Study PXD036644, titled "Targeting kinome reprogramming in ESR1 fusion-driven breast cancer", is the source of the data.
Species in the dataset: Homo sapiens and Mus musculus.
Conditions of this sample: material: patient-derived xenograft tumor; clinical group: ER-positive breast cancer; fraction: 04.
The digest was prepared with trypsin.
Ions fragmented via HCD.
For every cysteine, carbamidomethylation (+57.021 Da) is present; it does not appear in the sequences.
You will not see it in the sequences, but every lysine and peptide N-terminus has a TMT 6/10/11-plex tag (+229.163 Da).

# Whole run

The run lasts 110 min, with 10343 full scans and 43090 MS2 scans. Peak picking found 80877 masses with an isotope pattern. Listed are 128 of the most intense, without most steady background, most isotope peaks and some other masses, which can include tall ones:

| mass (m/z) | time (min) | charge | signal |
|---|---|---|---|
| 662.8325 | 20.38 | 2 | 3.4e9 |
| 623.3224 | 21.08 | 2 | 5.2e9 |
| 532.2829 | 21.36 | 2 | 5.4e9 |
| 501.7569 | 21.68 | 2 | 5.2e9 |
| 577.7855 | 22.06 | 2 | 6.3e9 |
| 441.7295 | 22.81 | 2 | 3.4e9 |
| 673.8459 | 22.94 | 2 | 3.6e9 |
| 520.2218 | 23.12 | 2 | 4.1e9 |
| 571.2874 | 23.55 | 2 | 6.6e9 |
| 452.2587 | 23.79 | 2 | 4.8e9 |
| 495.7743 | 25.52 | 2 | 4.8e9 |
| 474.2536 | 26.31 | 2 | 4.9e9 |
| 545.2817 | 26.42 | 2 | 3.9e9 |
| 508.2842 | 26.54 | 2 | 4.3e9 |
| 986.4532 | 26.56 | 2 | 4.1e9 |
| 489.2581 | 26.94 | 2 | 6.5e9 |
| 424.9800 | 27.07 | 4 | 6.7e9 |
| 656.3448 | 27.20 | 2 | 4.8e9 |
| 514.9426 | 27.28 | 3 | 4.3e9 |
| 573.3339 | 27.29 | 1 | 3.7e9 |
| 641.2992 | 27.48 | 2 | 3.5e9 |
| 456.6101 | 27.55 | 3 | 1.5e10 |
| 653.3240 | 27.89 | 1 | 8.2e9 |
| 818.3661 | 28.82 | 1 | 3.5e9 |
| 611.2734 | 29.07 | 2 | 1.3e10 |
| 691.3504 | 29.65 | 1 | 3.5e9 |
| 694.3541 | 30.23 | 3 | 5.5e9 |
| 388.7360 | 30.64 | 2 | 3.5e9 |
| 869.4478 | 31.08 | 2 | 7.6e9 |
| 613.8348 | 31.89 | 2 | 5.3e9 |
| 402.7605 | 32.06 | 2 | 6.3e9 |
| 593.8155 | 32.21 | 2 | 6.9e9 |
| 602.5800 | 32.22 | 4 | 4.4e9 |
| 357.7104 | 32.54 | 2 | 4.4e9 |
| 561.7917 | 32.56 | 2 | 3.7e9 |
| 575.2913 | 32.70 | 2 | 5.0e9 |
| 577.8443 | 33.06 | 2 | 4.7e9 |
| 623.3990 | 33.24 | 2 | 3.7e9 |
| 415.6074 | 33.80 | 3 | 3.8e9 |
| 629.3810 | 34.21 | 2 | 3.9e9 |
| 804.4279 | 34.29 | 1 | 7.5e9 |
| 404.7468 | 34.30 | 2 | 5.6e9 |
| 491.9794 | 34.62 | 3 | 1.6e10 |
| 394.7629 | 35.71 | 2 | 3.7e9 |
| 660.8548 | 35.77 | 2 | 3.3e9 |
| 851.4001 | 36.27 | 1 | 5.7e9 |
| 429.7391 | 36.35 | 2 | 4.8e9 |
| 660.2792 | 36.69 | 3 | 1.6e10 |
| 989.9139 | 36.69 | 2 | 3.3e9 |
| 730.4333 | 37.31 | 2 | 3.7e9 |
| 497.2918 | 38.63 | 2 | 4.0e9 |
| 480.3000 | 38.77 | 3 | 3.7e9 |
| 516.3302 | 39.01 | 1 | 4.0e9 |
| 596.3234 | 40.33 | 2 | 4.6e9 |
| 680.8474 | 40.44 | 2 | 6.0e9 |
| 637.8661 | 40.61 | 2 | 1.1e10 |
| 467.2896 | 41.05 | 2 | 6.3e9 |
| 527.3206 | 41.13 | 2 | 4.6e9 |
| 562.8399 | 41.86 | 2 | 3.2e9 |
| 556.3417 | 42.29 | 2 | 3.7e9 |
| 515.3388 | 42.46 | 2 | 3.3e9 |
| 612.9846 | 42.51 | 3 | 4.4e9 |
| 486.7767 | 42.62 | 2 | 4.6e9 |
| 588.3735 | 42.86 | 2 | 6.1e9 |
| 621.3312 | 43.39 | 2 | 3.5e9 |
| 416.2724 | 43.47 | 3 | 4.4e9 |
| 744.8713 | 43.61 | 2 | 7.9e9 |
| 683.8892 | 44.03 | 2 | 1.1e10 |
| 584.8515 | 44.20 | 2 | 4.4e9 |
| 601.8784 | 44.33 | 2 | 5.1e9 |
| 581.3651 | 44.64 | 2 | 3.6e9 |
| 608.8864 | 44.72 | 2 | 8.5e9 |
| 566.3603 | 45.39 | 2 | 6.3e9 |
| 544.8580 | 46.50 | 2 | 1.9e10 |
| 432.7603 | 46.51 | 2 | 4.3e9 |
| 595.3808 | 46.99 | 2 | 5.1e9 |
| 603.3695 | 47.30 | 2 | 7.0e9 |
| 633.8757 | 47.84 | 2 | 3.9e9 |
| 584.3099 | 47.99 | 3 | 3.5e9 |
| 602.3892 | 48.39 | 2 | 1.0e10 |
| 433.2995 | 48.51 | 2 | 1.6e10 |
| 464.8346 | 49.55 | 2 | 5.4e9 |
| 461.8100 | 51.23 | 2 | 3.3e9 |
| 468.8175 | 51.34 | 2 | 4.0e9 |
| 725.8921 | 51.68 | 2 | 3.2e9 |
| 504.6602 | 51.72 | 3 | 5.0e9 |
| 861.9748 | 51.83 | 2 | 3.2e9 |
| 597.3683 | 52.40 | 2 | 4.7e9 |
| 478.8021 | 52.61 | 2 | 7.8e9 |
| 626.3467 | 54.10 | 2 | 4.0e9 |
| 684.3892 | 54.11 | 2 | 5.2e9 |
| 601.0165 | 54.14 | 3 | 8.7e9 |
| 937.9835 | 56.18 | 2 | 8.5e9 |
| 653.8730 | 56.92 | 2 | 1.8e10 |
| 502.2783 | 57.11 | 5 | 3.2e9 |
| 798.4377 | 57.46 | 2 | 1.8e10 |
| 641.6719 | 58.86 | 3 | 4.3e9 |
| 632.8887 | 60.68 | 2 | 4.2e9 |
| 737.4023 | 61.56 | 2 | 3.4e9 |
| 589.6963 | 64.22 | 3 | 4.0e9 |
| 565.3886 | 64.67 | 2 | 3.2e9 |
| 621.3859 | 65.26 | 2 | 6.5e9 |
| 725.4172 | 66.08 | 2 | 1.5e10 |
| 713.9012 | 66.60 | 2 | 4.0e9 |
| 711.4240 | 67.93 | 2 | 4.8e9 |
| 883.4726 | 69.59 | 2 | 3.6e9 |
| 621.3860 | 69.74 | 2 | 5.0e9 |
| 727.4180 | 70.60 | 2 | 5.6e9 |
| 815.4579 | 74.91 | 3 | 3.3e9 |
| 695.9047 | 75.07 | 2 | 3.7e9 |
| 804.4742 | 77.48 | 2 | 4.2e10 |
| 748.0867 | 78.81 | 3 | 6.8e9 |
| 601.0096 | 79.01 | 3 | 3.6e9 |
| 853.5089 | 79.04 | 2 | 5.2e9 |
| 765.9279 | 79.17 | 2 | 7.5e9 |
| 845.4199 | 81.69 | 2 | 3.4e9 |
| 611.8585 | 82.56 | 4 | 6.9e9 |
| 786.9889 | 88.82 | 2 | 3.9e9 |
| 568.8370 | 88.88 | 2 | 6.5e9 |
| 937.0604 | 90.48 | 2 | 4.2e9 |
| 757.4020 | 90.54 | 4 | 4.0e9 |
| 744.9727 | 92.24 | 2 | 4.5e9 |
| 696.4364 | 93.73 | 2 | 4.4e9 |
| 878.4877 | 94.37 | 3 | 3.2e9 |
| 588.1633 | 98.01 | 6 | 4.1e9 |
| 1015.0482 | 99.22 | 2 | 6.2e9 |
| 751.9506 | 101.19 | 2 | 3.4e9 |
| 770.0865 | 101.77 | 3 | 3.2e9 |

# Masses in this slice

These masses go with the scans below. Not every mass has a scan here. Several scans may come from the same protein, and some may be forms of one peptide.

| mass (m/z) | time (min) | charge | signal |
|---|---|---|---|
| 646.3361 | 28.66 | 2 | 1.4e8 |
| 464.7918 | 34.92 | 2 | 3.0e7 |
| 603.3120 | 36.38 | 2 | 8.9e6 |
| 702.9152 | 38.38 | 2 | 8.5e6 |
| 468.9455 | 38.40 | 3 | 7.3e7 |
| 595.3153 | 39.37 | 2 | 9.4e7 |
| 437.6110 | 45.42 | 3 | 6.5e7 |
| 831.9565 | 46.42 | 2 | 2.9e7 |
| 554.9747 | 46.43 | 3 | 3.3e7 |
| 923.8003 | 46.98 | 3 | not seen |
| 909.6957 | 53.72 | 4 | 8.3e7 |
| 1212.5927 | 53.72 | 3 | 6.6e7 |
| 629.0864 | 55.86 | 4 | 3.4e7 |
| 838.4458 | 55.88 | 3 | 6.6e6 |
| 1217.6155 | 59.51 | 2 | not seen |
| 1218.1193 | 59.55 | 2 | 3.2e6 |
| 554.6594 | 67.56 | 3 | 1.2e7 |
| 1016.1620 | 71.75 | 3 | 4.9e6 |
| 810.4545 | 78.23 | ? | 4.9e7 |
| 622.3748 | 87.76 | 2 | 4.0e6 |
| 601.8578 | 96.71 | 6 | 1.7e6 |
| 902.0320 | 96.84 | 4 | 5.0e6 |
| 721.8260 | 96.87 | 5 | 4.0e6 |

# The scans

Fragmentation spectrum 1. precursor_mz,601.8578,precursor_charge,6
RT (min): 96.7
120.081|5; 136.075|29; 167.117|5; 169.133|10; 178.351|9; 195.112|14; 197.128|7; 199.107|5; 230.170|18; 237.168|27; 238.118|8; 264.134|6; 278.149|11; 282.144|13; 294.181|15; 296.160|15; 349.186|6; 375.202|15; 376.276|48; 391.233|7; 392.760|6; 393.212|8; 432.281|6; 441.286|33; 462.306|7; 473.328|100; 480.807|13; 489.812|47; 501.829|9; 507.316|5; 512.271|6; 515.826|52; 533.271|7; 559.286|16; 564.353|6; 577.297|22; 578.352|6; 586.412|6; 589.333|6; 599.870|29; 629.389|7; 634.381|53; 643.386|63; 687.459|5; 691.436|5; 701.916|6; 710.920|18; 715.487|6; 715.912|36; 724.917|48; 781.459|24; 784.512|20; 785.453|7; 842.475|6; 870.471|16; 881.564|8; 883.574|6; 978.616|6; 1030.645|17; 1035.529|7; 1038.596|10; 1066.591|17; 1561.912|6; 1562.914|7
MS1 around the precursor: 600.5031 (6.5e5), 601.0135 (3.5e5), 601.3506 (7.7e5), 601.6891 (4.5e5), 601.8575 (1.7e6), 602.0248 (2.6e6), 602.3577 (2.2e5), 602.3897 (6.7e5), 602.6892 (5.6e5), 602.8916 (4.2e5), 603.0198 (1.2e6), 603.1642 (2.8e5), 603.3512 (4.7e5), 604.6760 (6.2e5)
Possible identities: {"KQPAFPASYIPPSPPTPPVPVPPPTLPK via the M+1 peak": "firm"}
Source protein: Ras-associated and pleckstrin homology domains-containing protein 1 (RAPH1, Q70E73, Homo sapiens)
Assigned peaks:
| m/z | ion |
|---|---|
| 120.08 | immonium F |
| 136.08 | immonium Y |
| 167.12 | internal PP-CO |
| 169.13 | internal PV-CO |
| 195.11 | internal PP |
| 197.13 | internal PV |
| 199.11 | internal PT |
| 230.17 | intact tag |
| 237.17 | y2^2 |
| 264.13 | internal PPS-H2O |
| 278.15 | internal PPT-H2O |
| 282.14 | internal PPS |
| 294.18 | internal PPV |
| 296.16 | internal PPT |
| 376.28 | y1 |
| 391.23 | internal PPVP |
| 392.76 | y5^2 |
| 393.21 | internal PPTP |
| 432.28 | y6-H2O^2 |
| 441.29 | y6^2 |
| 473.33 | y2 |
| 480.81 | y7-H2O^2 |
| 489.81 | y7^2 |
| 507.32 | b5-NH3^2 |
| 515.83 | b5^2 |
| 564.35 | b6^2 |
| 577.30 | internal PPSPPT |
| 586.41 | y3 |
| 589.33 | internal PPTPPV |
| 599.87 | b7^2 |
| 634.38 | b8-H2O^2 |
| 643.39 | b8^2 |
| 687.46 | y4 |
| 715.49 | b2 |
| 715.91 | b9-H2O^2 |
| 724.92 | b9^2 |
| 781.46 | b10^2 |
| 784.51 | y5 |
| 881.56 | y6 |
| 883.57 | b4 |
| 978.62 | y7 |
| 1030.65 | b5 |
| 1561.91 | b10 |
| 1562.91 | b10 13C |

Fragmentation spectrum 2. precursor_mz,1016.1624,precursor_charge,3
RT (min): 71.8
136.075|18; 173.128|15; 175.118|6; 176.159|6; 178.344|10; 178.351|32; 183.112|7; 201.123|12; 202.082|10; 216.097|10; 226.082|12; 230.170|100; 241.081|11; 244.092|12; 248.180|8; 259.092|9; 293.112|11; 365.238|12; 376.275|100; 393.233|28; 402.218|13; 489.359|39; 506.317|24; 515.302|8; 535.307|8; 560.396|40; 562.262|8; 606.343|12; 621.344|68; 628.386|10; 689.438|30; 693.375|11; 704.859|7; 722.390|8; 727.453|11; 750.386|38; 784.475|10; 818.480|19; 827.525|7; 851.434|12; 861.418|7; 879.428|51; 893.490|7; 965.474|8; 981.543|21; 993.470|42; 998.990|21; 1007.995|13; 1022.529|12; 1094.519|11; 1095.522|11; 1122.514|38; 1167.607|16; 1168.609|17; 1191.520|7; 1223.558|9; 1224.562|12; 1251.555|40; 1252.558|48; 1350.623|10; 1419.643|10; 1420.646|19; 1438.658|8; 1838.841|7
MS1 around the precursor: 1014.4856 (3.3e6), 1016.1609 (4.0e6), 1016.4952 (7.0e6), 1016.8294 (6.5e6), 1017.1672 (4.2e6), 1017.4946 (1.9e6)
Possible identities: {"YLDEENEEVSINSQGEYEEALK": "firm"}
Source protein: Next to BRCA1 gene 1 protein (NBR1, Q14596, Homo sapiens)
Assigned peaks:
| m/z | ion |
|---|---|
| 136.08 | immonium Y |
| 173.13 | internal SI-CO |
| 183.11 | internal SI-H2O |
| 201.12 | internal SI |
| 202.08 | internal NS |
| 216.10 | internal SQ |
| 226.08 | internal EN-H2O |
| 230.17 | intact tag |
| 241.08 | internal EE-H2O |
| 244.09 | internal EN |
| 259.09 | internal EE |
| 293.11 | internal EY |
| 365.24 | a1 |
| 376.28 | y1 |
| 393.23 | b1 |
| 489.36 | y2 |
| 506.32 | b2 |
| 560.40 | y3 |
| 621.34 | b3 |
| 689.44 | y4 |
| 722.39 | a4 |
| 750.39 | b4 |
| 818.48 | y5 |
| 851.43 | a5 |
| 861.42 | b5-H2O |
| 879.43 | b5 |
| 965.47 | a6 |
| 981.54 | y6 |
| 993.47 | b6 |
| 1094.52 | a7 |
| 1095.52 | a7 13C |
| 1122.51 | b7 |
| 1167.61 | y8 |
| 1168.61 | y8 13C |
| 1223.56 | a8 |
| 1224.56 | a8 13C |
| 1251.56 | b8 |
| 1252.56 | b8 13C |
| 1350.62 | b9 |
| 1419.64 | b10-H2O |

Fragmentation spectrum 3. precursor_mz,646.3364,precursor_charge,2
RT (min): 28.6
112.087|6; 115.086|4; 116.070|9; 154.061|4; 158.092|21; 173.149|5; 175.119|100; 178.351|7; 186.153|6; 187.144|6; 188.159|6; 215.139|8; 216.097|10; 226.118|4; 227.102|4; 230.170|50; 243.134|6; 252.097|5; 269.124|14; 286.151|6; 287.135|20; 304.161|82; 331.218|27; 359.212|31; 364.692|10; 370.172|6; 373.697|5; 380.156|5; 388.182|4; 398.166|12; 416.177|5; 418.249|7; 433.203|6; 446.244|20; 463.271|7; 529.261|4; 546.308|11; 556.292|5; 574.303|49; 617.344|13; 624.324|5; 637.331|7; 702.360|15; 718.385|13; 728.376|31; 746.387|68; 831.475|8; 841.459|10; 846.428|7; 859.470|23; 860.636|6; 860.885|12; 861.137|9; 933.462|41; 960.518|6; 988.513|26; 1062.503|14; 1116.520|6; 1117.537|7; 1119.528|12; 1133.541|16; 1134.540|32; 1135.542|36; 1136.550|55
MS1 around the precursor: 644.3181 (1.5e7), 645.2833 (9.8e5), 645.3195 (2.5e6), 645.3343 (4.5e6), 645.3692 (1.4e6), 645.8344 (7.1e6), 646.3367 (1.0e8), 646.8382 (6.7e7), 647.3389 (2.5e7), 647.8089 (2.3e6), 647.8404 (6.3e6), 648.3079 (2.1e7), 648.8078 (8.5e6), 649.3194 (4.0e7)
Possible identities: {"ESQATLEER": "firm"}
Source protein: Protein O-GlcNAcase (OGA, O60502, Homo sapiens)
Assigned peaks:
| m/z | ion |
|---|---|
| 112.09 | immonium R-NH3 |
| 158.09 | y1-NH3 |
| 175.12 | y1 |
| 187.14 | internal TL-CO |
| 215.14 | internal TL |
| 216.10 | internal SQ |
| 230.17 | intact tag |
| 243.13 | internal LE |
| 286.15 | y2-H2O |
| 287.14 | y2-NH3 |
| 304.16 | y2 |
| 331.22 | a1 |
| 359.21 | b1 |
| 388.18 | internal SQAT |
| 416.18 | y3-NH3 |
| 418.25 | a2 |
| 433.20 | y3 |
| 446.24 | b2 |
| 529.26 | y4-NH3 |
| 546.31 | a3 |
| 556.29 | b3-H2O |
| 574.30 | b3 |
| 637.33 | precursor-H2O^2 |
| 728.38 | b5-H2O |
| 746.39 | b5 |
| 831.48 | a6 |
| 841.46 | b6-H2O |
| 846.43 | y7 |
| 859.47 | b6 |
| 933.46 | y8 |
| 960.52 | a7 |
| 988.51 | b7 |

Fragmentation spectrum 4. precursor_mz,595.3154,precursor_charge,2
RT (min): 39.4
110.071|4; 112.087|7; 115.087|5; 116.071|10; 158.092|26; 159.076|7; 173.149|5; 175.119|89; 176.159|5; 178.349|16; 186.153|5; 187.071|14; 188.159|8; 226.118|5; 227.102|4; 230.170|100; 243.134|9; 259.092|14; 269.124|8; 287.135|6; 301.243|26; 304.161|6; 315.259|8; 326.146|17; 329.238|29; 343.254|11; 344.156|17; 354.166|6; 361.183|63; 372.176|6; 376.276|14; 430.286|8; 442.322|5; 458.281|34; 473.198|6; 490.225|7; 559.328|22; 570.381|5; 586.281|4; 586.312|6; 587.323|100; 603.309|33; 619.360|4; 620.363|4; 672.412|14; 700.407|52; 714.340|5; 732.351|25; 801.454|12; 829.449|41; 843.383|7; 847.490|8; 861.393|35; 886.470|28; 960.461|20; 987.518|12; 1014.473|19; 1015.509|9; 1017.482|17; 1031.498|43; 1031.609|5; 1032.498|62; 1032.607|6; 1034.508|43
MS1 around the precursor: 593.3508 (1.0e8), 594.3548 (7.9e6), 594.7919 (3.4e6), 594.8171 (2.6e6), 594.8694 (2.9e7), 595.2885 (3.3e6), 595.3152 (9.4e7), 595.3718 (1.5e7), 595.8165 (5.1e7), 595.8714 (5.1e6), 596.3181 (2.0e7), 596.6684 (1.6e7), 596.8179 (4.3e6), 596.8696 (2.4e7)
Possible identities: {"VEELEGER": "firm"}
Source protein: Mitotic spindle assembly checkpoint protein MAD1 (MAD1L1, Q9Y6D9, Homo sapiens)
Assigned peaks:
| m/z | ion |
|---|---|
| 112.09 | immonium R-NH3 |
| 158.09 | y1-NH3 |
| 159.08 | internal EG-CO |
| 175.12 | y1 |
| 187.07 | internal EG |
| 230.17 | intact tag |
| 243.13 | internal EL |
| 259.09 | internal EE |
| 287.14 | y2-NH3 |
| 301.24 | a1 |
| 304.16 | y2 |
| 329.24 | b1 |
| 344.16 | y3-NH3 |
| 354.17 | internal EEL-H2O |
| 361.18 | y3 |
| 372.18 | internal EEL |
| 430.29 | a2 |
| 458.28 | b2 |
| 473.20 | y4-NH3 |
| 490.23 | y4 |
| 559.33 | a3 |
| 586.28 | y5-NH3 |
| 586.31 | precursor-H2O^2 |
| 587.32 | b3 |
| 603.31 | y5 |
| 672.41 | a4 |
| 700.41 | b4 |
| 714.34 | y6-H2O |
| 732.35 | y6 |
| 801.45 | a5 |
| 829.45 | b5 |
| 843.38 | y7-H2O |
| 861.39 | y7 |
| 886.47 | b6 |
| 987.52 | a7 |
| 1015.51 | b7 |

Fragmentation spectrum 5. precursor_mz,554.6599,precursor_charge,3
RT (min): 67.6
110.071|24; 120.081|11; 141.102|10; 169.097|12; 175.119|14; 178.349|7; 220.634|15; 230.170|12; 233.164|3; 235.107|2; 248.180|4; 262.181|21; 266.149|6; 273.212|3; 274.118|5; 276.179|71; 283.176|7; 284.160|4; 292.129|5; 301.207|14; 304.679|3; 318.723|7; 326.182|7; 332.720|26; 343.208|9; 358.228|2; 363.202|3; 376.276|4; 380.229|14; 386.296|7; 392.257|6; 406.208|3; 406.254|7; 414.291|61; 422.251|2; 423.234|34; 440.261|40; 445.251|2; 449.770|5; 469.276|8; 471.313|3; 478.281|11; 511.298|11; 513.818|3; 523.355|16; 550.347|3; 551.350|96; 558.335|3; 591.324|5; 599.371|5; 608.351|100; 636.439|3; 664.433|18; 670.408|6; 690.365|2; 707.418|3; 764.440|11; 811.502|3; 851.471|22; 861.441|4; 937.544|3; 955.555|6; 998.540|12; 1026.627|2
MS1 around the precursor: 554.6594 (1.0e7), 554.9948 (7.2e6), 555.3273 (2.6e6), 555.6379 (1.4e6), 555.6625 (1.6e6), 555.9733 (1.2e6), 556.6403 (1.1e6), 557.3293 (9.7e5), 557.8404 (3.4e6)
Possible identities: {"ALHLFSGVPAPPAR": "firm"}
Source protein: NADPH oxidase activator 1 (NOXA1, Q86UR1, Homo sapiens)
Assigned peaks:
| m/z | ion |
|---|---|
| 110.07 | immonium H |
| 120.08 | immonium F |
| 141.10 | internal PA-CO |
| 169.10 | internal PA |
| 175.12 | y1 |
| 220.63 | y4^2 |
| 230.17 | intact tag |
| 235.11 | internal FS |
| 266.15 | internal PAP |
| 273.21 | a1 |
| 274.12 | internal FSG-H2O |
| 276.18 | b3^2 |
| 292.13 | internal FSG |
| 301.21 | b1 |
| 304.68 | y6^2 |
| 326.18 | y3-NH3 |
| 332.72 | b4^2 |
| 343.21 | y3 |
| 363.20 | internal PAPP |
| 386.30 | a2 |
| 406.25 | b5^2 |
| 414.29 | b2 |
| 422.25 | y4-H2O |
| 423.23 | y4-NH3 |
| 440.26 | y4 |
| 449.77 | b6^2 |
| 469.28 | b7-H2O^2 |
| 478.28 | b7^2 |
| 511.30 | y5 |
| 523.36 | a3 |
| 551.35 | b3 |
| 591.32 | y6-NH3 |
| 608.35 | y6 |
| 636.44 | a4 |
| 664.43 | b4 |
| 707.42 | y7 |
| 764.44 | y8 |
| 811.50 | b5 |
| 851.47 | y9 |
| 937.54 | b7-H2O |
| 955.56 | b7 |
| 998.54 | y10 |

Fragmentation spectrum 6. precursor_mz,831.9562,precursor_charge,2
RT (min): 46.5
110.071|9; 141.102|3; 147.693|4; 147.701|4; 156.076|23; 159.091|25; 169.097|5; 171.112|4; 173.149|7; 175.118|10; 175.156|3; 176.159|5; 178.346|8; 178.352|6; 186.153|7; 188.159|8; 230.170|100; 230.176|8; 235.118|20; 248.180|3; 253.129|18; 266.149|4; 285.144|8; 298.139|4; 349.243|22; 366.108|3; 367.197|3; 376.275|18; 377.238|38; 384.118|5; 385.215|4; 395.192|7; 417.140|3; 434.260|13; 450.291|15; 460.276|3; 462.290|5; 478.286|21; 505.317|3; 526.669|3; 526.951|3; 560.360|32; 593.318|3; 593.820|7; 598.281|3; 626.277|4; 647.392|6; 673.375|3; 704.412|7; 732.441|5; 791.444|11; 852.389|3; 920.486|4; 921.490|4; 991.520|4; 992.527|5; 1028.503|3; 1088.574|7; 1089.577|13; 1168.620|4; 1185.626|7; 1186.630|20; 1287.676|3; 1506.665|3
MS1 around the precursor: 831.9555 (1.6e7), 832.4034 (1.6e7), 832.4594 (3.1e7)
Possible identities: {"FTPPAESGSPSK": "firm"}
Source protein: Ras-associated and pleckstrin homology domains-containing protein 1 (RAPH1, Q70E73, Homo sapiens)
Assigned peaks:
| m/z | ion |
|---|---|
| 230.17 | intact tag |
| 266.15 | internal PPA |
| 298.14 | internal PAE |
| 349.24 | a1 |
| 367.20 | internal TPPA |
| 376.28 | y1 |
| 377.24 | b1 |
| 395.19 | internal PPAE |
| 450.29 | a2 |
| 460.28 | b2-H2O |
| 478.29 | b2 |
| 560.36 | y3 |
| 593.32 | y10^2 |
| 647.39 | y4 |
| 704.41 | y5 |
| 791.44 | y6 |
| 920.49 | y7 |
| 921.49 | y7 13C |
| 991.52 | y8 |
| 1088.57 | y9 |
| 1185.63 | y10 |

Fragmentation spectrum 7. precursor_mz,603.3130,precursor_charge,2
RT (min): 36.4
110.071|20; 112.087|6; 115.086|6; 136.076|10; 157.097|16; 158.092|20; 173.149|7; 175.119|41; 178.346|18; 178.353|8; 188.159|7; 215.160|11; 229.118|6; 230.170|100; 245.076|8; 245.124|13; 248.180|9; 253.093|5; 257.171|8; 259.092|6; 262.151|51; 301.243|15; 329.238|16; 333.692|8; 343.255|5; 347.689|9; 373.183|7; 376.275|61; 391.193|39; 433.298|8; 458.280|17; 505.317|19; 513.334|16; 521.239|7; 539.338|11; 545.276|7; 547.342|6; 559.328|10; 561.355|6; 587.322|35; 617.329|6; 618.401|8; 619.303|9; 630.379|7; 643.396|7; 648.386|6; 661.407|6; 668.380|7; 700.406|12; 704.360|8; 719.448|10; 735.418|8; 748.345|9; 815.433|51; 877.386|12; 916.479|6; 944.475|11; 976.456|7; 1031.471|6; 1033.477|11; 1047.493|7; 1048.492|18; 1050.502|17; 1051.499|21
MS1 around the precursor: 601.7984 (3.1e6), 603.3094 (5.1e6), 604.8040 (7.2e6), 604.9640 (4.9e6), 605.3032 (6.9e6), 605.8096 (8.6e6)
Possible identities: {"VEELDESR": "firm"}
Source protein: Serine/threonine-protein kinase NLK (NLK, Q9UBE8, Homo sapiens)
Assigned peaks:
| m/z | ion |
|---|---|
| 112.09 | immonium R-NH3 |
| 158.09 | y1-NH3 |
| 175.12 | y1 |
| 230.17 | intact tag |
| 245.12 | y2-NH3 |
| 262.15 | y2 |
| 301.24 | a1 |
| 329.24 | b1 |
| 373.18 | y3-H2O |
| 391.19 | y3 |
| 458.28 | b2 |
| 559.33 | a3 |
| 587.32 | b3 |
| 619.30 | y5 |
| 700.41 | b4 |
| 748.35 | y6 |
| 815.43 | b5 |
| 877.39 | y7 |
| 916.48 | a6 |
| 944.48 | b6 |

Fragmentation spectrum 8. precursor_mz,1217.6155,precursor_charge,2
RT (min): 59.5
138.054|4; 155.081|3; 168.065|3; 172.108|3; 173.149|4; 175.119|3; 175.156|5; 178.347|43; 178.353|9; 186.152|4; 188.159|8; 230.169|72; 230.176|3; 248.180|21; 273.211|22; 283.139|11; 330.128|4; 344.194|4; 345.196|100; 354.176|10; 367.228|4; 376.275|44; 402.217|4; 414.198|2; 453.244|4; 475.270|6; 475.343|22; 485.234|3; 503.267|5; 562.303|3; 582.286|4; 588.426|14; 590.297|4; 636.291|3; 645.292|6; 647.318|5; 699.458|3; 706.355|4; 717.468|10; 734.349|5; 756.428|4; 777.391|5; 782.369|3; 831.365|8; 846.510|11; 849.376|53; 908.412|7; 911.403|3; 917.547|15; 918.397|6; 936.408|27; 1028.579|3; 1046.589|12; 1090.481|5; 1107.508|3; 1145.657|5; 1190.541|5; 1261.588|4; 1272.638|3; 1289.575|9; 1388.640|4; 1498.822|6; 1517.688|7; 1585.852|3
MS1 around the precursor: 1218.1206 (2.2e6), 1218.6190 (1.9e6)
Possible identities: {"N[Deamidated]GTSGSDSPGQAVEAEEIVK": "firm"}
Source protein: CTD small phosphatase-like protein 2 (CTDSPL2, Q05D32, Homo sapiens)
Assigned peaks:
| m/z | ion |
|---|---|
| 155.08 | internal PG |
| 230.17 | intact tag |
| 283.14 | internal PGQ |
| 330.13 | internal EAE |
| 345.20 | b1 |
| 354.18 | internal PGQA |
| 376.28 | y1 |
| 402.22 | b2 |
| 453.24 | internal PGQAV |
| 475.27 | a3 |
| 475.34 | y2 |
| 503.27 | b3 |
| 562.30 | a4 |
| 582.29 | internal PGQAVE |
| 588.43 | y3 |
| 590.30 | b4 |
| 647.32 | b5 |
| 699.46 | y4-H2O |
| 706.36 | a6 |
| 717.47 | y4 |
| 734.35 | b6 |
| 831.37 | b7-H2O |
| 846.51 | y5 |
| 849.38 | b7 |
| 908.41 | a8 |
| 917.55 | y6 |
| 918.40 | b8-H2O |
| 936.41 | b8 |
| 1028.58 | y7-H2O |
| 1046.59 | y7 |
| 1090.48 | b10 |
| 1145.66 | y8 |
| 1261.59 | a12 |
| 1289.58 | b12 |
| 1388.64 | b13 |
| 1498.82 | y12 |
| 1517.69 | b14 |
| 1585.85 | y13 |

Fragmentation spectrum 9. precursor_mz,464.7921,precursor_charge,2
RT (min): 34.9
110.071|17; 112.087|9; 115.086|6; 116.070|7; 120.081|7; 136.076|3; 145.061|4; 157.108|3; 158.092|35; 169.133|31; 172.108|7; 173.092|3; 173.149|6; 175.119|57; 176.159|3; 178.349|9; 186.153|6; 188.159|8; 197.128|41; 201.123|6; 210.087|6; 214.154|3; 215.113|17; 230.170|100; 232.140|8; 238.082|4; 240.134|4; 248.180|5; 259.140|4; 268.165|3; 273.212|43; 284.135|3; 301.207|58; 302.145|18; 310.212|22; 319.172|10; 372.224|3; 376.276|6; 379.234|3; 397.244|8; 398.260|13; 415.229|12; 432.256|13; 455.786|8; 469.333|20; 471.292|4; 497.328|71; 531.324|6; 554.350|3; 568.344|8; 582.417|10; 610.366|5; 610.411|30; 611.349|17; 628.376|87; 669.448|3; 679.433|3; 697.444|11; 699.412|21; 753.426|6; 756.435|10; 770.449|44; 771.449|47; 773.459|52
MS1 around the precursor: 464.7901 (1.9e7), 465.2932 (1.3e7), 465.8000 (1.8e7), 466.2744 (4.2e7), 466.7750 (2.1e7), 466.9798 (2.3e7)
Possible identities: {"APVLSGR": "firm"}
Source protein: Ras-associated and pleckstrin homology domains-containing protein 1 (RAPH1, Q70E73, Homo sapiens)
Assigned peaks:
| m/z | ion |
|---|---|
| 112.09 | immonium R-NH3 |
| 145.06 | internal SG |
| 157.11 | y1-H2O |
| 158.09 | y1-NH3 |
| 169.13 | internal PV-CO |
| 175.12 | y1 |
| 197.13 | internal PV |
| 201.12 | internal LS |
| 215.11 | y2-NH3 |
| 230.17 | intact tag |
| 232.14 | y2 |
| 273.21 | a1 |
| 301.21 | b1 |
| 302.15 | y3-NH3 |
| 310.21 | internal PVL |
| 319.17 | y3 |
| 397.24 | internal PVLS |
| 398.26 | b2 |
| 415.23 | y4-NH3 |
| 432.26 | y4 |
| 455.79 | precursor-H2O^2 |
| 469.33 | a3 |
| 497.33 | b3 |
| 531.32 | y5 |
| 582.42 | a4 |
| 610.37 | y6-H2O |
| 610.41 | b4 |
| 611.35 | y6-NH3 |
| 628.38 | y6 |
| 669.45 | a5 |
| 679.43 | b5-H2O |
| 697.44 | b5 |

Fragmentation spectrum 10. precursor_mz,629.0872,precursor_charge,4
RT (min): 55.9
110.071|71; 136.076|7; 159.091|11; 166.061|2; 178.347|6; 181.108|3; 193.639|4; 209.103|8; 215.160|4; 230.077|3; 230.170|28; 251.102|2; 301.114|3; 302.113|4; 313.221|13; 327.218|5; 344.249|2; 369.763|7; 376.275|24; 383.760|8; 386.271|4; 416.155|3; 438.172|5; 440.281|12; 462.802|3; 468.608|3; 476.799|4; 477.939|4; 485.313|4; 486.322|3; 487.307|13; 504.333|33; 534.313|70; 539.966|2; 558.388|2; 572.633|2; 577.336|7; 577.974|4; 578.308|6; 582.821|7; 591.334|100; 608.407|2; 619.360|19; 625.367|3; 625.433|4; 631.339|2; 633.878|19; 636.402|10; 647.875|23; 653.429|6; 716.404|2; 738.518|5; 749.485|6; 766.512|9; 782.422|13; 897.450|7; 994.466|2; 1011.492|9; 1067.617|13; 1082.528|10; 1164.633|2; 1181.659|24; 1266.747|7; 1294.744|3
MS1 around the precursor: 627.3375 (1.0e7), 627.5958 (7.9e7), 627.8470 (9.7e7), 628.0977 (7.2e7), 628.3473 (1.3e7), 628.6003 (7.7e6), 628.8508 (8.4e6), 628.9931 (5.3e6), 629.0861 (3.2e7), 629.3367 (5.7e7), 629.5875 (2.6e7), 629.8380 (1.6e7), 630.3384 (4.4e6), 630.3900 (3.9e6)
Possible identities: {"RAPVIWDNIHANDYDQK": "firm"}
Source protein: Protein O-GlcNAcase (OGA, O60502, Homo sapiens)
Assigned peaks:
| m/z | ion |
|---|---|
| 110.07 | immonium H |
| 136.08 | immonium Y |
| 159.09 | immonium W |
| 181.11 | internal HA-CO |
| 193.64 | b1^2 |
| 209.10 | internal HA |
| 230.08 | internal DN |
| 230.17 | intact tag |
| 301.11 | internal AND |
| 302.11 | internal WD |
| 327.22 | b4^2 |
| 376.28 | y1 |
| 383.76 | b5^2 |
| 386.27 | b1 |
| 416.16 | internal WDN |
| 438.17 | internal HAND |
| 440.28 | b2-NH3 |
| 476.80 | b6^2 |
| 477.94 | b10^3 |
| 486.32 | y2-H2O |
| 487.31 | y2-NH3 |
| 504.33 | y2 |
| 534.31 | b7^2 |
| 577.97 | b13^3 |
| 578.31 | b13^3 13C |
| 582.82 | b8-NH3^2 |
| 591.33 | b8^2 |
| 619.36 | y3 |
| 625.43 | a4 |
| 636.40 | b4-NH3 |
| 647.88 | b9^2 |
| 653.43 | b4 |
| 716.40 | b10^2 |
| 738.52 | a5 |
| 749.49 | b5-NH3 |
| 766.51 | b5 |
| 782.42 | y4 |
| 897.45 | y5 |
| 994.47 | y6-NH3 |
| 1011.49 | y6 |
| 1067.62 | b7 |
| 1082.53 | y7 |
| 1164.63 | b8-NH3 |
| 1181.66 | b8 |
| 1266.75 | a9 |
| 1294.74 | b9 |

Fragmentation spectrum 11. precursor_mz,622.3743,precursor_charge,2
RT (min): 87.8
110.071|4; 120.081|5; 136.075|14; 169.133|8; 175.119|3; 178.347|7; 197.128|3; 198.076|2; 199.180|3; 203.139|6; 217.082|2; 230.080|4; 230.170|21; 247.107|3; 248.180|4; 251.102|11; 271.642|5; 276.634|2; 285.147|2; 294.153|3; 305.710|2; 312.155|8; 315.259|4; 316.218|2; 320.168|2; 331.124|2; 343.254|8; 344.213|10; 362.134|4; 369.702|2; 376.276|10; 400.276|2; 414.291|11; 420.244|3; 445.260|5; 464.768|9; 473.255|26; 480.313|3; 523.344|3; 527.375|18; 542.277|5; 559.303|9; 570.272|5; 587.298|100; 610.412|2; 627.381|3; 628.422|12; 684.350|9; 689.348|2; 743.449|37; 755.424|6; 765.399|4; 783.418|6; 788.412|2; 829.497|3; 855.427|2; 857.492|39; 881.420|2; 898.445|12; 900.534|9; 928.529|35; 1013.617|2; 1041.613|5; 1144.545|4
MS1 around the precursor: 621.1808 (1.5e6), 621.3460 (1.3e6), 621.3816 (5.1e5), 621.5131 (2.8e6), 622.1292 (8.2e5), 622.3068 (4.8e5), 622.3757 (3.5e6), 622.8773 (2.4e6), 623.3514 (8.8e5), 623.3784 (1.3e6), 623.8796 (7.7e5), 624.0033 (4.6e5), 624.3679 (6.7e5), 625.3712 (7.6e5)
Possible identities: {"IALTDNALIA": "firm"}
Source protein: Large ribosomal subunit protein uL30 (RPL7, P18124, Homo sapiens)
Assigned peaks:
| m/z | ion |
|---|---|
| 203.14 | y2 |
| 230.17 | intact tag |
| 315.26 | a1 |
| 331.12 | internal TDN |
| 343.25 | b1 |
| 414.29 | b2 |
| 527.38 | b3 |
| 610.41 | b4-H2O |
| 628.42 | b4 |
| 743.45 | b5 |
| 829.50 | a6 |
| 857.49 | b6 |
| 900.53 | a7 |
| 928.53 | b7 |
| 1013.62 | a8 |
| 1041.61 | b8 |

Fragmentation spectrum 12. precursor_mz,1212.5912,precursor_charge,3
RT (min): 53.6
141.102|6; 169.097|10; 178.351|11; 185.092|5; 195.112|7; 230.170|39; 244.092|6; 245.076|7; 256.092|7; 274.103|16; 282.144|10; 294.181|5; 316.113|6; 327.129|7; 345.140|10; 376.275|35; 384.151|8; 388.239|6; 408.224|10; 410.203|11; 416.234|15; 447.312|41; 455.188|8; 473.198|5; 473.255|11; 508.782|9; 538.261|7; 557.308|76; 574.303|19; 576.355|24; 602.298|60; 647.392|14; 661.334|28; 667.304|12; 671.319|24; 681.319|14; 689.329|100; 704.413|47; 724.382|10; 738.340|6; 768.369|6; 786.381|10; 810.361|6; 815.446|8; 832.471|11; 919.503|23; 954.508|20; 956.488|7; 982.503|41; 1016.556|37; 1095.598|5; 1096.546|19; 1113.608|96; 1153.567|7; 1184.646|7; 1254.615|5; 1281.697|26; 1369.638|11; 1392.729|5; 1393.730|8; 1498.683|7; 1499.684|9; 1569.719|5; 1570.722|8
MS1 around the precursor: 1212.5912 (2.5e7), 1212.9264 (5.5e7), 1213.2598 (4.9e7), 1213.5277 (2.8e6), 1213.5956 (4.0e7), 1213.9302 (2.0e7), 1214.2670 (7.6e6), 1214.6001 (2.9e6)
Possible identities: {"GEGESPPVNGTDEAAGATGDAIEPAPPSQGAEAK": "firm"}
Source protein: MARCKS-related protein (MARCKSL1, P49006, Homo sapiens)
Assigned peaks:
| m/z | ion |
|---|---|
| 141.10 | internal PA-CO |
| 169.10 | internal PA |
| 185.09 | internal SP |
| 195.11 | internal PP |
| 230.17 | intact tag |
| 244.09 | internal GDA |
| 245.08 | internal DE |
| 256.09 | internal GES-H2O |
| 274.10 | internal GES |
| 282.14 | internal SPP |
| 294.18 | internal PPV |
| 316.11 | internal EGE |
| 345.14 | internal ATGD |
| 376.28 | y1 |
| 388.24 | a2 |
| 408.22 | y6-NH3^2 |
| 410.20 | internal PPSQ |
| 416.23 | b2 |
| 447.31 | y2 |
| 473.26 | b3 |
| 508.78 | y8^2 |
| 538.26 | internal PPSQGA |
| 557.31 | y9^2 |
| 574.30 | a4 |
| 576.36 | y3 |
| 602.30 | b4 |
| 647.39 | y4 |
| 661.33 | a5 |
| 671.32 | b5-H2O |
| 689.33 | b5 |
| 704.41 | y5 |
| 768.37 | b6-H2O |
| 786.38 | b6 |
| 815.45 | y6-NH3 |
| 832.47 | y6 |
| 919.50 | y7 |
| 954.51 | a8 |
| 982.50 | b8 |
| 1016.56 | y8 |
| 1095.60 | y9-H2O |
| 1096.55 | b9 |
| 1113.61 | y9 |
| 1153.57 | b10 |
| 1184.65 | y10 |
| 1254.62 | b11 |
| 1281.70 | y11 |
| 1369.64 | b12 |
| 1392.73 | y12-H2O |
| 1393.73 | y12-H2O 13C |
| 1498.68 | b13 |
| 1499.68 | b13 13C |
| 1569.72 | b14 |
| 1570.72 | b14 13C |

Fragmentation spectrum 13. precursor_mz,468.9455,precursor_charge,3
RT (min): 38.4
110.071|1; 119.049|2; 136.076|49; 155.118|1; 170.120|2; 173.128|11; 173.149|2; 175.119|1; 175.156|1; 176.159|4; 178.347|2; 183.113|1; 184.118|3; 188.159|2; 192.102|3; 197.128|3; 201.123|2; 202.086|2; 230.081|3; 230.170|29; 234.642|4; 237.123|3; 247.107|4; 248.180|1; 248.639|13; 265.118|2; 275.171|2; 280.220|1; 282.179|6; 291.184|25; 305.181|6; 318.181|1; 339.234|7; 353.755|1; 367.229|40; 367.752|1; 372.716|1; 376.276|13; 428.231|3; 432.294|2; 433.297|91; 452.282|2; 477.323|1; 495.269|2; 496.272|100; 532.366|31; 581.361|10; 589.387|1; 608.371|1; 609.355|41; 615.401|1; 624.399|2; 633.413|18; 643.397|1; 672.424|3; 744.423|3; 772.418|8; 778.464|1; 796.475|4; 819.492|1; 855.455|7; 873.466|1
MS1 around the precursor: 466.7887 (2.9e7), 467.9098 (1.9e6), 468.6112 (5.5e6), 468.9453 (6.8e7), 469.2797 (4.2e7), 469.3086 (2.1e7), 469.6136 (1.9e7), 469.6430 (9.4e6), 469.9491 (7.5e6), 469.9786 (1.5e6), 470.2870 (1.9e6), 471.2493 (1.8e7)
Possible identities: {"HEIYTVGK": "firm"}
Source protein: Large ribosomal subunit protein uL30 (RPL7, P18124, Homo sapiens)
Assigned peaks:
| m/z | ion |
|---|---|
| 110.07 | immonium H |
| 136.08 | immonium Y |
| 173.13 | internal TV-CO |
| 183.11 | internal TV-H2O |
| 184.12 | b1^2 |
| 201.12 | internal TV |
| 230.17 | intact tag |
| 237.12 | internal YT-CO |
| 247.11 | internal YT-H2O |
| 248.64 | b2^2 |
| 265.12 | internal YT |
| 305.18 | b3^2 |
| 339.23 | a1 |
| 367.23 | b1 |
| 376.28 | y1 |
| 428.23 | b5-H2O^2 |
| 433.30 | y2 |
| 496.27 | b2 |
| 532.37 | y3 |
| 581.36 | a3 |
| 609.36 | b3 |
| 615.40 | y4-H2O |
| 633.41 | y4 |
| 744.42 | a4 |
| 772.42 | b4 |
| 778.46 | y5-H2O |
| 796.48 | y5 |
| 855.46 | b5-H2O |
| 873.47 | b5 |

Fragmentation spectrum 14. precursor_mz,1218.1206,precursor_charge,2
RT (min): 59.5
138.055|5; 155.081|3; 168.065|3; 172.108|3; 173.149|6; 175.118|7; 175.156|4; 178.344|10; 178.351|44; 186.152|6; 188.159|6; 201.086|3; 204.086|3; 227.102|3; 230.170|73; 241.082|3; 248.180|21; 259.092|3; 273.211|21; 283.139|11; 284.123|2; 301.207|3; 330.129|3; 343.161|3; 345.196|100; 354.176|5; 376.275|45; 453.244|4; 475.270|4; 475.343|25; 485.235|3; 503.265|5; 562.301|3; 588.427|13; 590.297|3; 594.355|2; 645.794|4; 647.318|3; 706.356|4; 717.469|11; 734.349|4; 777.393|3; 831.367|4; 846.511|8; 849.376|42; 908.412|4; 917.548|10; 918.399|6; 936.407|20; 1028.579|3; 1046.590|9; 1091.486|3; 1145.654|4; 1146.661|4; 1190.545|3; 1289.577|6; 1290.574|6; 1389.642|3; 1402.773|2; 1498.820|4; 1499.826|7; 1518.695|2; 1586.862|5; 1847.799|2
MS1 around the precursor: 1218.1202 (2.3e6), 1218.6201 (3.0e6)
Possible identities: {"N[Deamidated]GTSGSDSPGQAVEAEEIVK via the M+1 peak": "good"}
Source protein: CTD small phosphatase-like protein 2 (CTDSPL2, Q05D32, Homo sapiens)
Assigned peaks:
| m/z | ion |
|---|---|
| 155.08 | internal PG |
| 201.09 | internal EA |
| 230.17 | intact tag |
| 241.08 | internal EE-H2O |
| 259.09 | internal EE |
| 283.14 | internal PGQ |
| 330.13 | internal EAE |
| 345.20 | b1 |
| 354.18 | internal PGQA |
| 376.28 | y1 |
| 453.24 | internal PGQAV |
| 475.27 | a3 |
| 475.34 | y2 |
| 503.27 | b3 |
| 562.30 | a4 |
| 588.43 | y3 |
| 590.30 | b4 |
| 647.32 | b5 |
| 706.36 | a6 |
| 717.47 | y4 |
| 734.35 | b6 |
| 831.37 | b7-H2O |
| 846.51 | y5 |
| 849.38 | b7 |
| 908.41 | a8 |
| 917.55 | y6 |
| 918.40 | b8-H2O |
| 936.41 | b8 |
| 1028.58 | y7-H2O |
| 1046.59 | y7 |
| 1145.65 | y8 |
| 1146.66 | y8 13C |
| 1289.58 | b12 |
| 1290.57 | b12 13C |
| 1498.82 | y12 |
| 1499.83 | y12 13C |

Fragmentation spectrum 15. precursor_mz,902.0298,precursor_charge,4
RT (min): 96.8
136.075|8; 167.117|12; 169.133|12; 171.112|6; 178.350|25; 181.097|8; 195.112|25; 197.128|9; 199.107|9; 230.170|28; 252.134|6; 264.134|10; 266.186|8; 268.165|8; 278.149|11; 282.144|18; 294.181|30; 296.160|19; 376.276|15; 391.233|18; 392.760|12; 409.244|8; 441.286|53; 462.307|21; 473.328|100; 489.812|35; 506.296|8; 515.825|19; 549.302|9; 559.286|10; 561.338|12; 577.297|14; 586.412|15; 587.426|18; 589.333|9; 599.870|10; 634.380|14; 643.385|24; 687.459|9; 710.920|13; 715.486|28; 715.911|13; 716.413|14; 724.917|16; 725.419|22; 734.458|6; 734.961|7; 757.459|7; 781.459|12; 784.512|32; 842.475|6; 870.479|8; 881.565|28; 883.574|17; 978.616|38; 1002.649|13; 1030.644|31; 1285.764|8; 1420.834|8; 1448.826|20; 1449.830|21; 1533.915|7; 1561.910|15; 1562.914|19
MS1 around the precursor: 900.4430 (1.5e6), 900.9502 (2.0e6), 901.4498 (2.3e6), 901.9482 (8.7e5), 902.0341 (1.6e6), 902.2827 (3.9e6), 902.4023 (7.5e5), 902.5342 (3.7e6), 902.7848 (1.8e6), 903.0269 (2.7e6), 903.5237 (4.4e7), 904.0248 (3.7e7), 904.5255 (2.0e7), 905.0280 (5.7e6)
Possible identities: {"KQPAFPASYIPPSPPTPPVPVPPPTLPK": "firm"}
Source protein: Ras-associated and pleckstrin homology domains-containing protein 1 (RAPH1, Q70E73, Homo sapiens)
Assigned peaks:
| m/z | ion |
|---|---|
| 136.08 | immonium Y |
| 167.12 | internal PP-CO |
| 169.13 | internal PV-CO |
| 171.11 | internal PT-CO |
| 181.10 | internal PT-H2O |
| 195.11 | internal PP |
| 197.13 | internal PV |
| 199.11 | internal PT |
| 230.17 | intact tag |
| 264.13 | internal PPS-H2O |
| 278.15 | internal PPT-H2O |
| 282.14 | internal PPS |
| 294.18 | internal PPV |
| 296.16 | internal PPT |
| 376.28 | y1 |
| 391.23 | internal PPVP |
| 392.76 | y5^2 |
| 409.24 | internal PPTL |
| 441.29 | y6^2 |
| 473.33 | y2 |
| 489.81 | y7^2 |
| 506.30 | internal PPPTL |
| 515.83 | b5^2 |
| 577.30 | internal PPSPPT |
| 586.41 | y3 |
| 587.43 | b1 |
| 589.33 | internal PPTPPV |
| 599.87 | b7^2 |
| 634.38 | b8-H2O^2 |
| 643.39 | b8^2 |
| 687.46 | y4 |
| 715.49 | b2 |
| 715.91 | b9-H2O^2 |
| 716.41 | b9-H2O^2 13C |
| 724.92 | b9^2 |
| 725.42 | b9^2 13C |
| 734.46 | y12^2 |
| 734.96 | y12^2 13C |
| 781.46 | b10^2 |
| 784.51 | y5 |
| 881.57 | y6 |
| 883.57 | b4 |
| 978.62 | y7 |
| 1002.65 | a5 |
| 1030.64 | b5 |
| 1285.76 | b8 |
| 1420.83 | a9 |
| 1448.83 | b9 |
| 1449.83 | b9 13C |
| 1533.92 | a10 |
| 1561.91 | b10 |
| 1562.91 | b10 13C |

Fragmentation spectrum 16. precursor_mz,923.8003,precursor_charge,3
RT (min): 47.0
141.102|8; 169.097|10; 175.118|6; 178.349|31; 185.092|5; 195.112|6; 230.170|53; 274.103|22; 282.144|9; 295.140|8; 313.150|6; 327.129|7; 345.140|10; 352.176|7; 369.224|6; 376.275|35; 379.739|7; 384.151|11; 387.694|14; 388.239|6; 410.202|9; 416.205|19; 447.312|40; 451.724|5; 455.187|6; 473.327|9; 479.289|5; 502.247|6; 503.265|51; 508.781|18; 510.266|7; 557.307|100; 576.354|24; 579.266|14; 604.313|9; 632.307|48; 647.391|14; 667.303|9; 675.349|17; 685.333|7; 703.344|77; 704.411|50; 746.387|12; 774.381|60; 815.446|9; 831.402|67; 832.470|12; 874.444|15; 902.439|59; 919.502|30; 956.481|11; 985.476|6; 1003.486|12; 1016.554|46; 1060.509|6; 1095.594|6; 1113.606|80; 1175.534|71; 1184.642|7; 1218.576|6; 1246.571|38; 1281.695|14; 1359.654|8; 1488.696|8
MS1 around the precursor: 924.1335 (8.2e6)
Relative to scan 12, the neutral mass is about 866.37 Da lighter. Shared peaks include scan 12's y6, y7, y8, y8^2, y9, y9^2, y10 and y11. Shifted by that mass: scan 12's b11 to 388.24 (b2 here), b12 to 503.27 (b3 here), b13 to 632.31 (b4 here), b14 to 703.34 (b5 here).
Possible identities: {"GTDEAAGATGDAIEPAPPSQGAEAK": "firm"}
Source protein: MARCKS-related protein (MARCKSL1, P49006, Homo sapiens)
Assigned peaks:
| m/z | ion |
|---|---|
| 141.10 | internal PA-CO |
| 169.10 | internal PA |
| 185.09 | internal PS |
| 195.11 | internal PP |
| 230.17 | intact tag |
| 274.10 | internal TGD |
| 282.14 | internal PPS |
| 295.14 | internal PSQ-H2O |
| 313.15 | internal PSQ |
| 345.14 | internal ATGD |
| 376.28 | y1 |
| 388.24 | b2 |
| 410.20 | internal PPSQ |
| 447.31 | y2 |
| 503.27 | b3 |
| 508.78 | y8^2 |
| 557.31 | y9^2 |
| 576.35 | y3 |
| 604.31 | a4 |
| 632.31 | b4 |
| 647.39 | y4 |
| 675.35 | a5 |
| 685.33 | b5-H2O |
| 703.34 | b5 |
| 704.41 | y5 |
| 746.39 | a6 |
| 774.38 | b6 |
| 815.45 | y6-NH3 |
| 831.40 | b7 |
| 832.47 | y6 |
| 874.44 | a8 |
| 902.44 | b8 |
| 919.50 | y7 |
| 985.48 | b9-H2O |
| 1003.49 | b9 |
| 1016.55 | y8 |
| 1060.51 | b10 |
| 1095.59 | y9-H2O |
| 1113.61 | y9 |
| 1175.53 | b11 |
| 1184.64 | y10 |
| 1218.58 | a12 |
| 1246.57 | b12 |
| 1281.70 | y11 |
| 1359.65 | b13 |
| 1488.70 | b14 |

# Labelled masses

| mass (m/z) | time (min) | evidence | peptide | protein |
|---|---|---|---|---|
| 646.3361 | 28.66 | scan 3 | ESQATLEER | OGA |
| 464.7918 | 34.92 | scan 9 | APVLSGR | RAPH1 |
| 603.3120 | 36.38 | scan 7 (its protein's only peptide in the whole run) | VEELDESR | NLK (rests on one peptide) |
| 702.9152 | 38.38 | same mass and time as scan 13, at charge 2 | HEIYTVGK | RPL7 |
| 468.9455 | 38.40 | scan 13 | HEIYTVGK | RPL7 |
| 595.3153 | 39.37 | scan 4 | VEELEGER | MAD1L1 |
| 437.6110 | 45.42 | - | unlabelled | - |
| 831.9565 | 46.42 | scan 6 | FTPPAESGSPSK | RAPH1 |
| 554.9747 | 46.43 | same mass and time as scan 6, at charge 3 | FTPPAESGSPSK | RAPH1 |
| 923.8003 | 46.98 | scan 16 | GTDEAAGATGDAIEPAPPSQGAEAK | MARCKSL1 |
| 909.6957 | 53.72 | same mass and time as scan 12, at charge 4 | GEGESPPVNGTDEAAGATGDAIEPAPPSQGAEAK | MARCKSL1 |
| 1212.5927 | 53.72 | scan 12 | GEGESPPVNGTDEAAGATGDAIEPAPPSQGAEAK | MARCKSL1 |
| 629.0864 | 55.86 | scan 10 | RAPVIWDNIHANDYDQK | OGA |
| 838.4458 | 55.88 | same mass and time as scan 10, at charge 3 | RAPVIWDNIHANDYDQK | OGA |
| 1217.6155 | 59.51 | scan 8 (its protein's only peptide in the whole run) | N[Deamidated]GTSGSDSPGQAVEAEEIVK | CTDSPL2 (rests on one peptide) |
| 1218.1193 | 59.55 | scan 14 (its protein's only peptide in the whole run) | N[Deamidated]GTSGSDSPGQAVEAEEIVK via the M+1 peak | CTDSPL2 (rests on one peptide) |
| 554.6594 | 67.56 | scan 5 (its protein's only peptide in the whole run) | ALHLFSGVPAPPAR | NOXA1 (rests on one peptide) |
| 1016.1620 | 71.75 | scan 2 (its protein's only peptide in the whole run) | YLDEENEEVSINSQGEYEEALK | NBR1 (rests on one peptide) |
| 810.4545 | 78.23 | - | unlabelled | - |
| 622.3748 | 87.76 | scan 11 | IALTDNALIA | RPL7 |
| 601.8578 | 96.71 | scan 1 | KQPAFPASYIPPSPPTPPVPVPPPTLPK via the M+1 peak | RAPH1 |
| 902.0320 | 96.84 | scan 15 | KQPAFPASYIPPSPPTPPVPVPPPTLPK | RAPH1 |
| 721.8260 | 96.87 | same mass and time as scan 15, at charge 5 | KQPAFPASYIPPSPPTPPVPVPPPTLPK | RAPH1 |

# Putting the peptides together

- Scans 1, 6, 9 and 15: 3 peptides of Ras-associated and pleckstrin homology domains-containing protein 1 (RAPH1, Q70E73, Homo sapiens). These scans cover residues 815-842, 1004-1015 and 1050-1056 of its 1250 residues.
- Scans 3 and 10: 2 peptides of Protein O-GlcNAcase (OGA, O60502, Homo sapiens). These scans cover residues 5-13 and 273-289 of its 916 residues.
- Scans 11 and 13: 2 peptides of Large ribosomal subunit protein uL30 (RPL7, P18124, Homo sapiens). These scans cover residues 167-176 and 192-199 of its 248 residues.
- Scans 12 and 16: 2 peptides of MARCKS-related protein (MARCKSL1, P49006, Homo sapiens). These scans cover residues 44-77 of its 195 residues.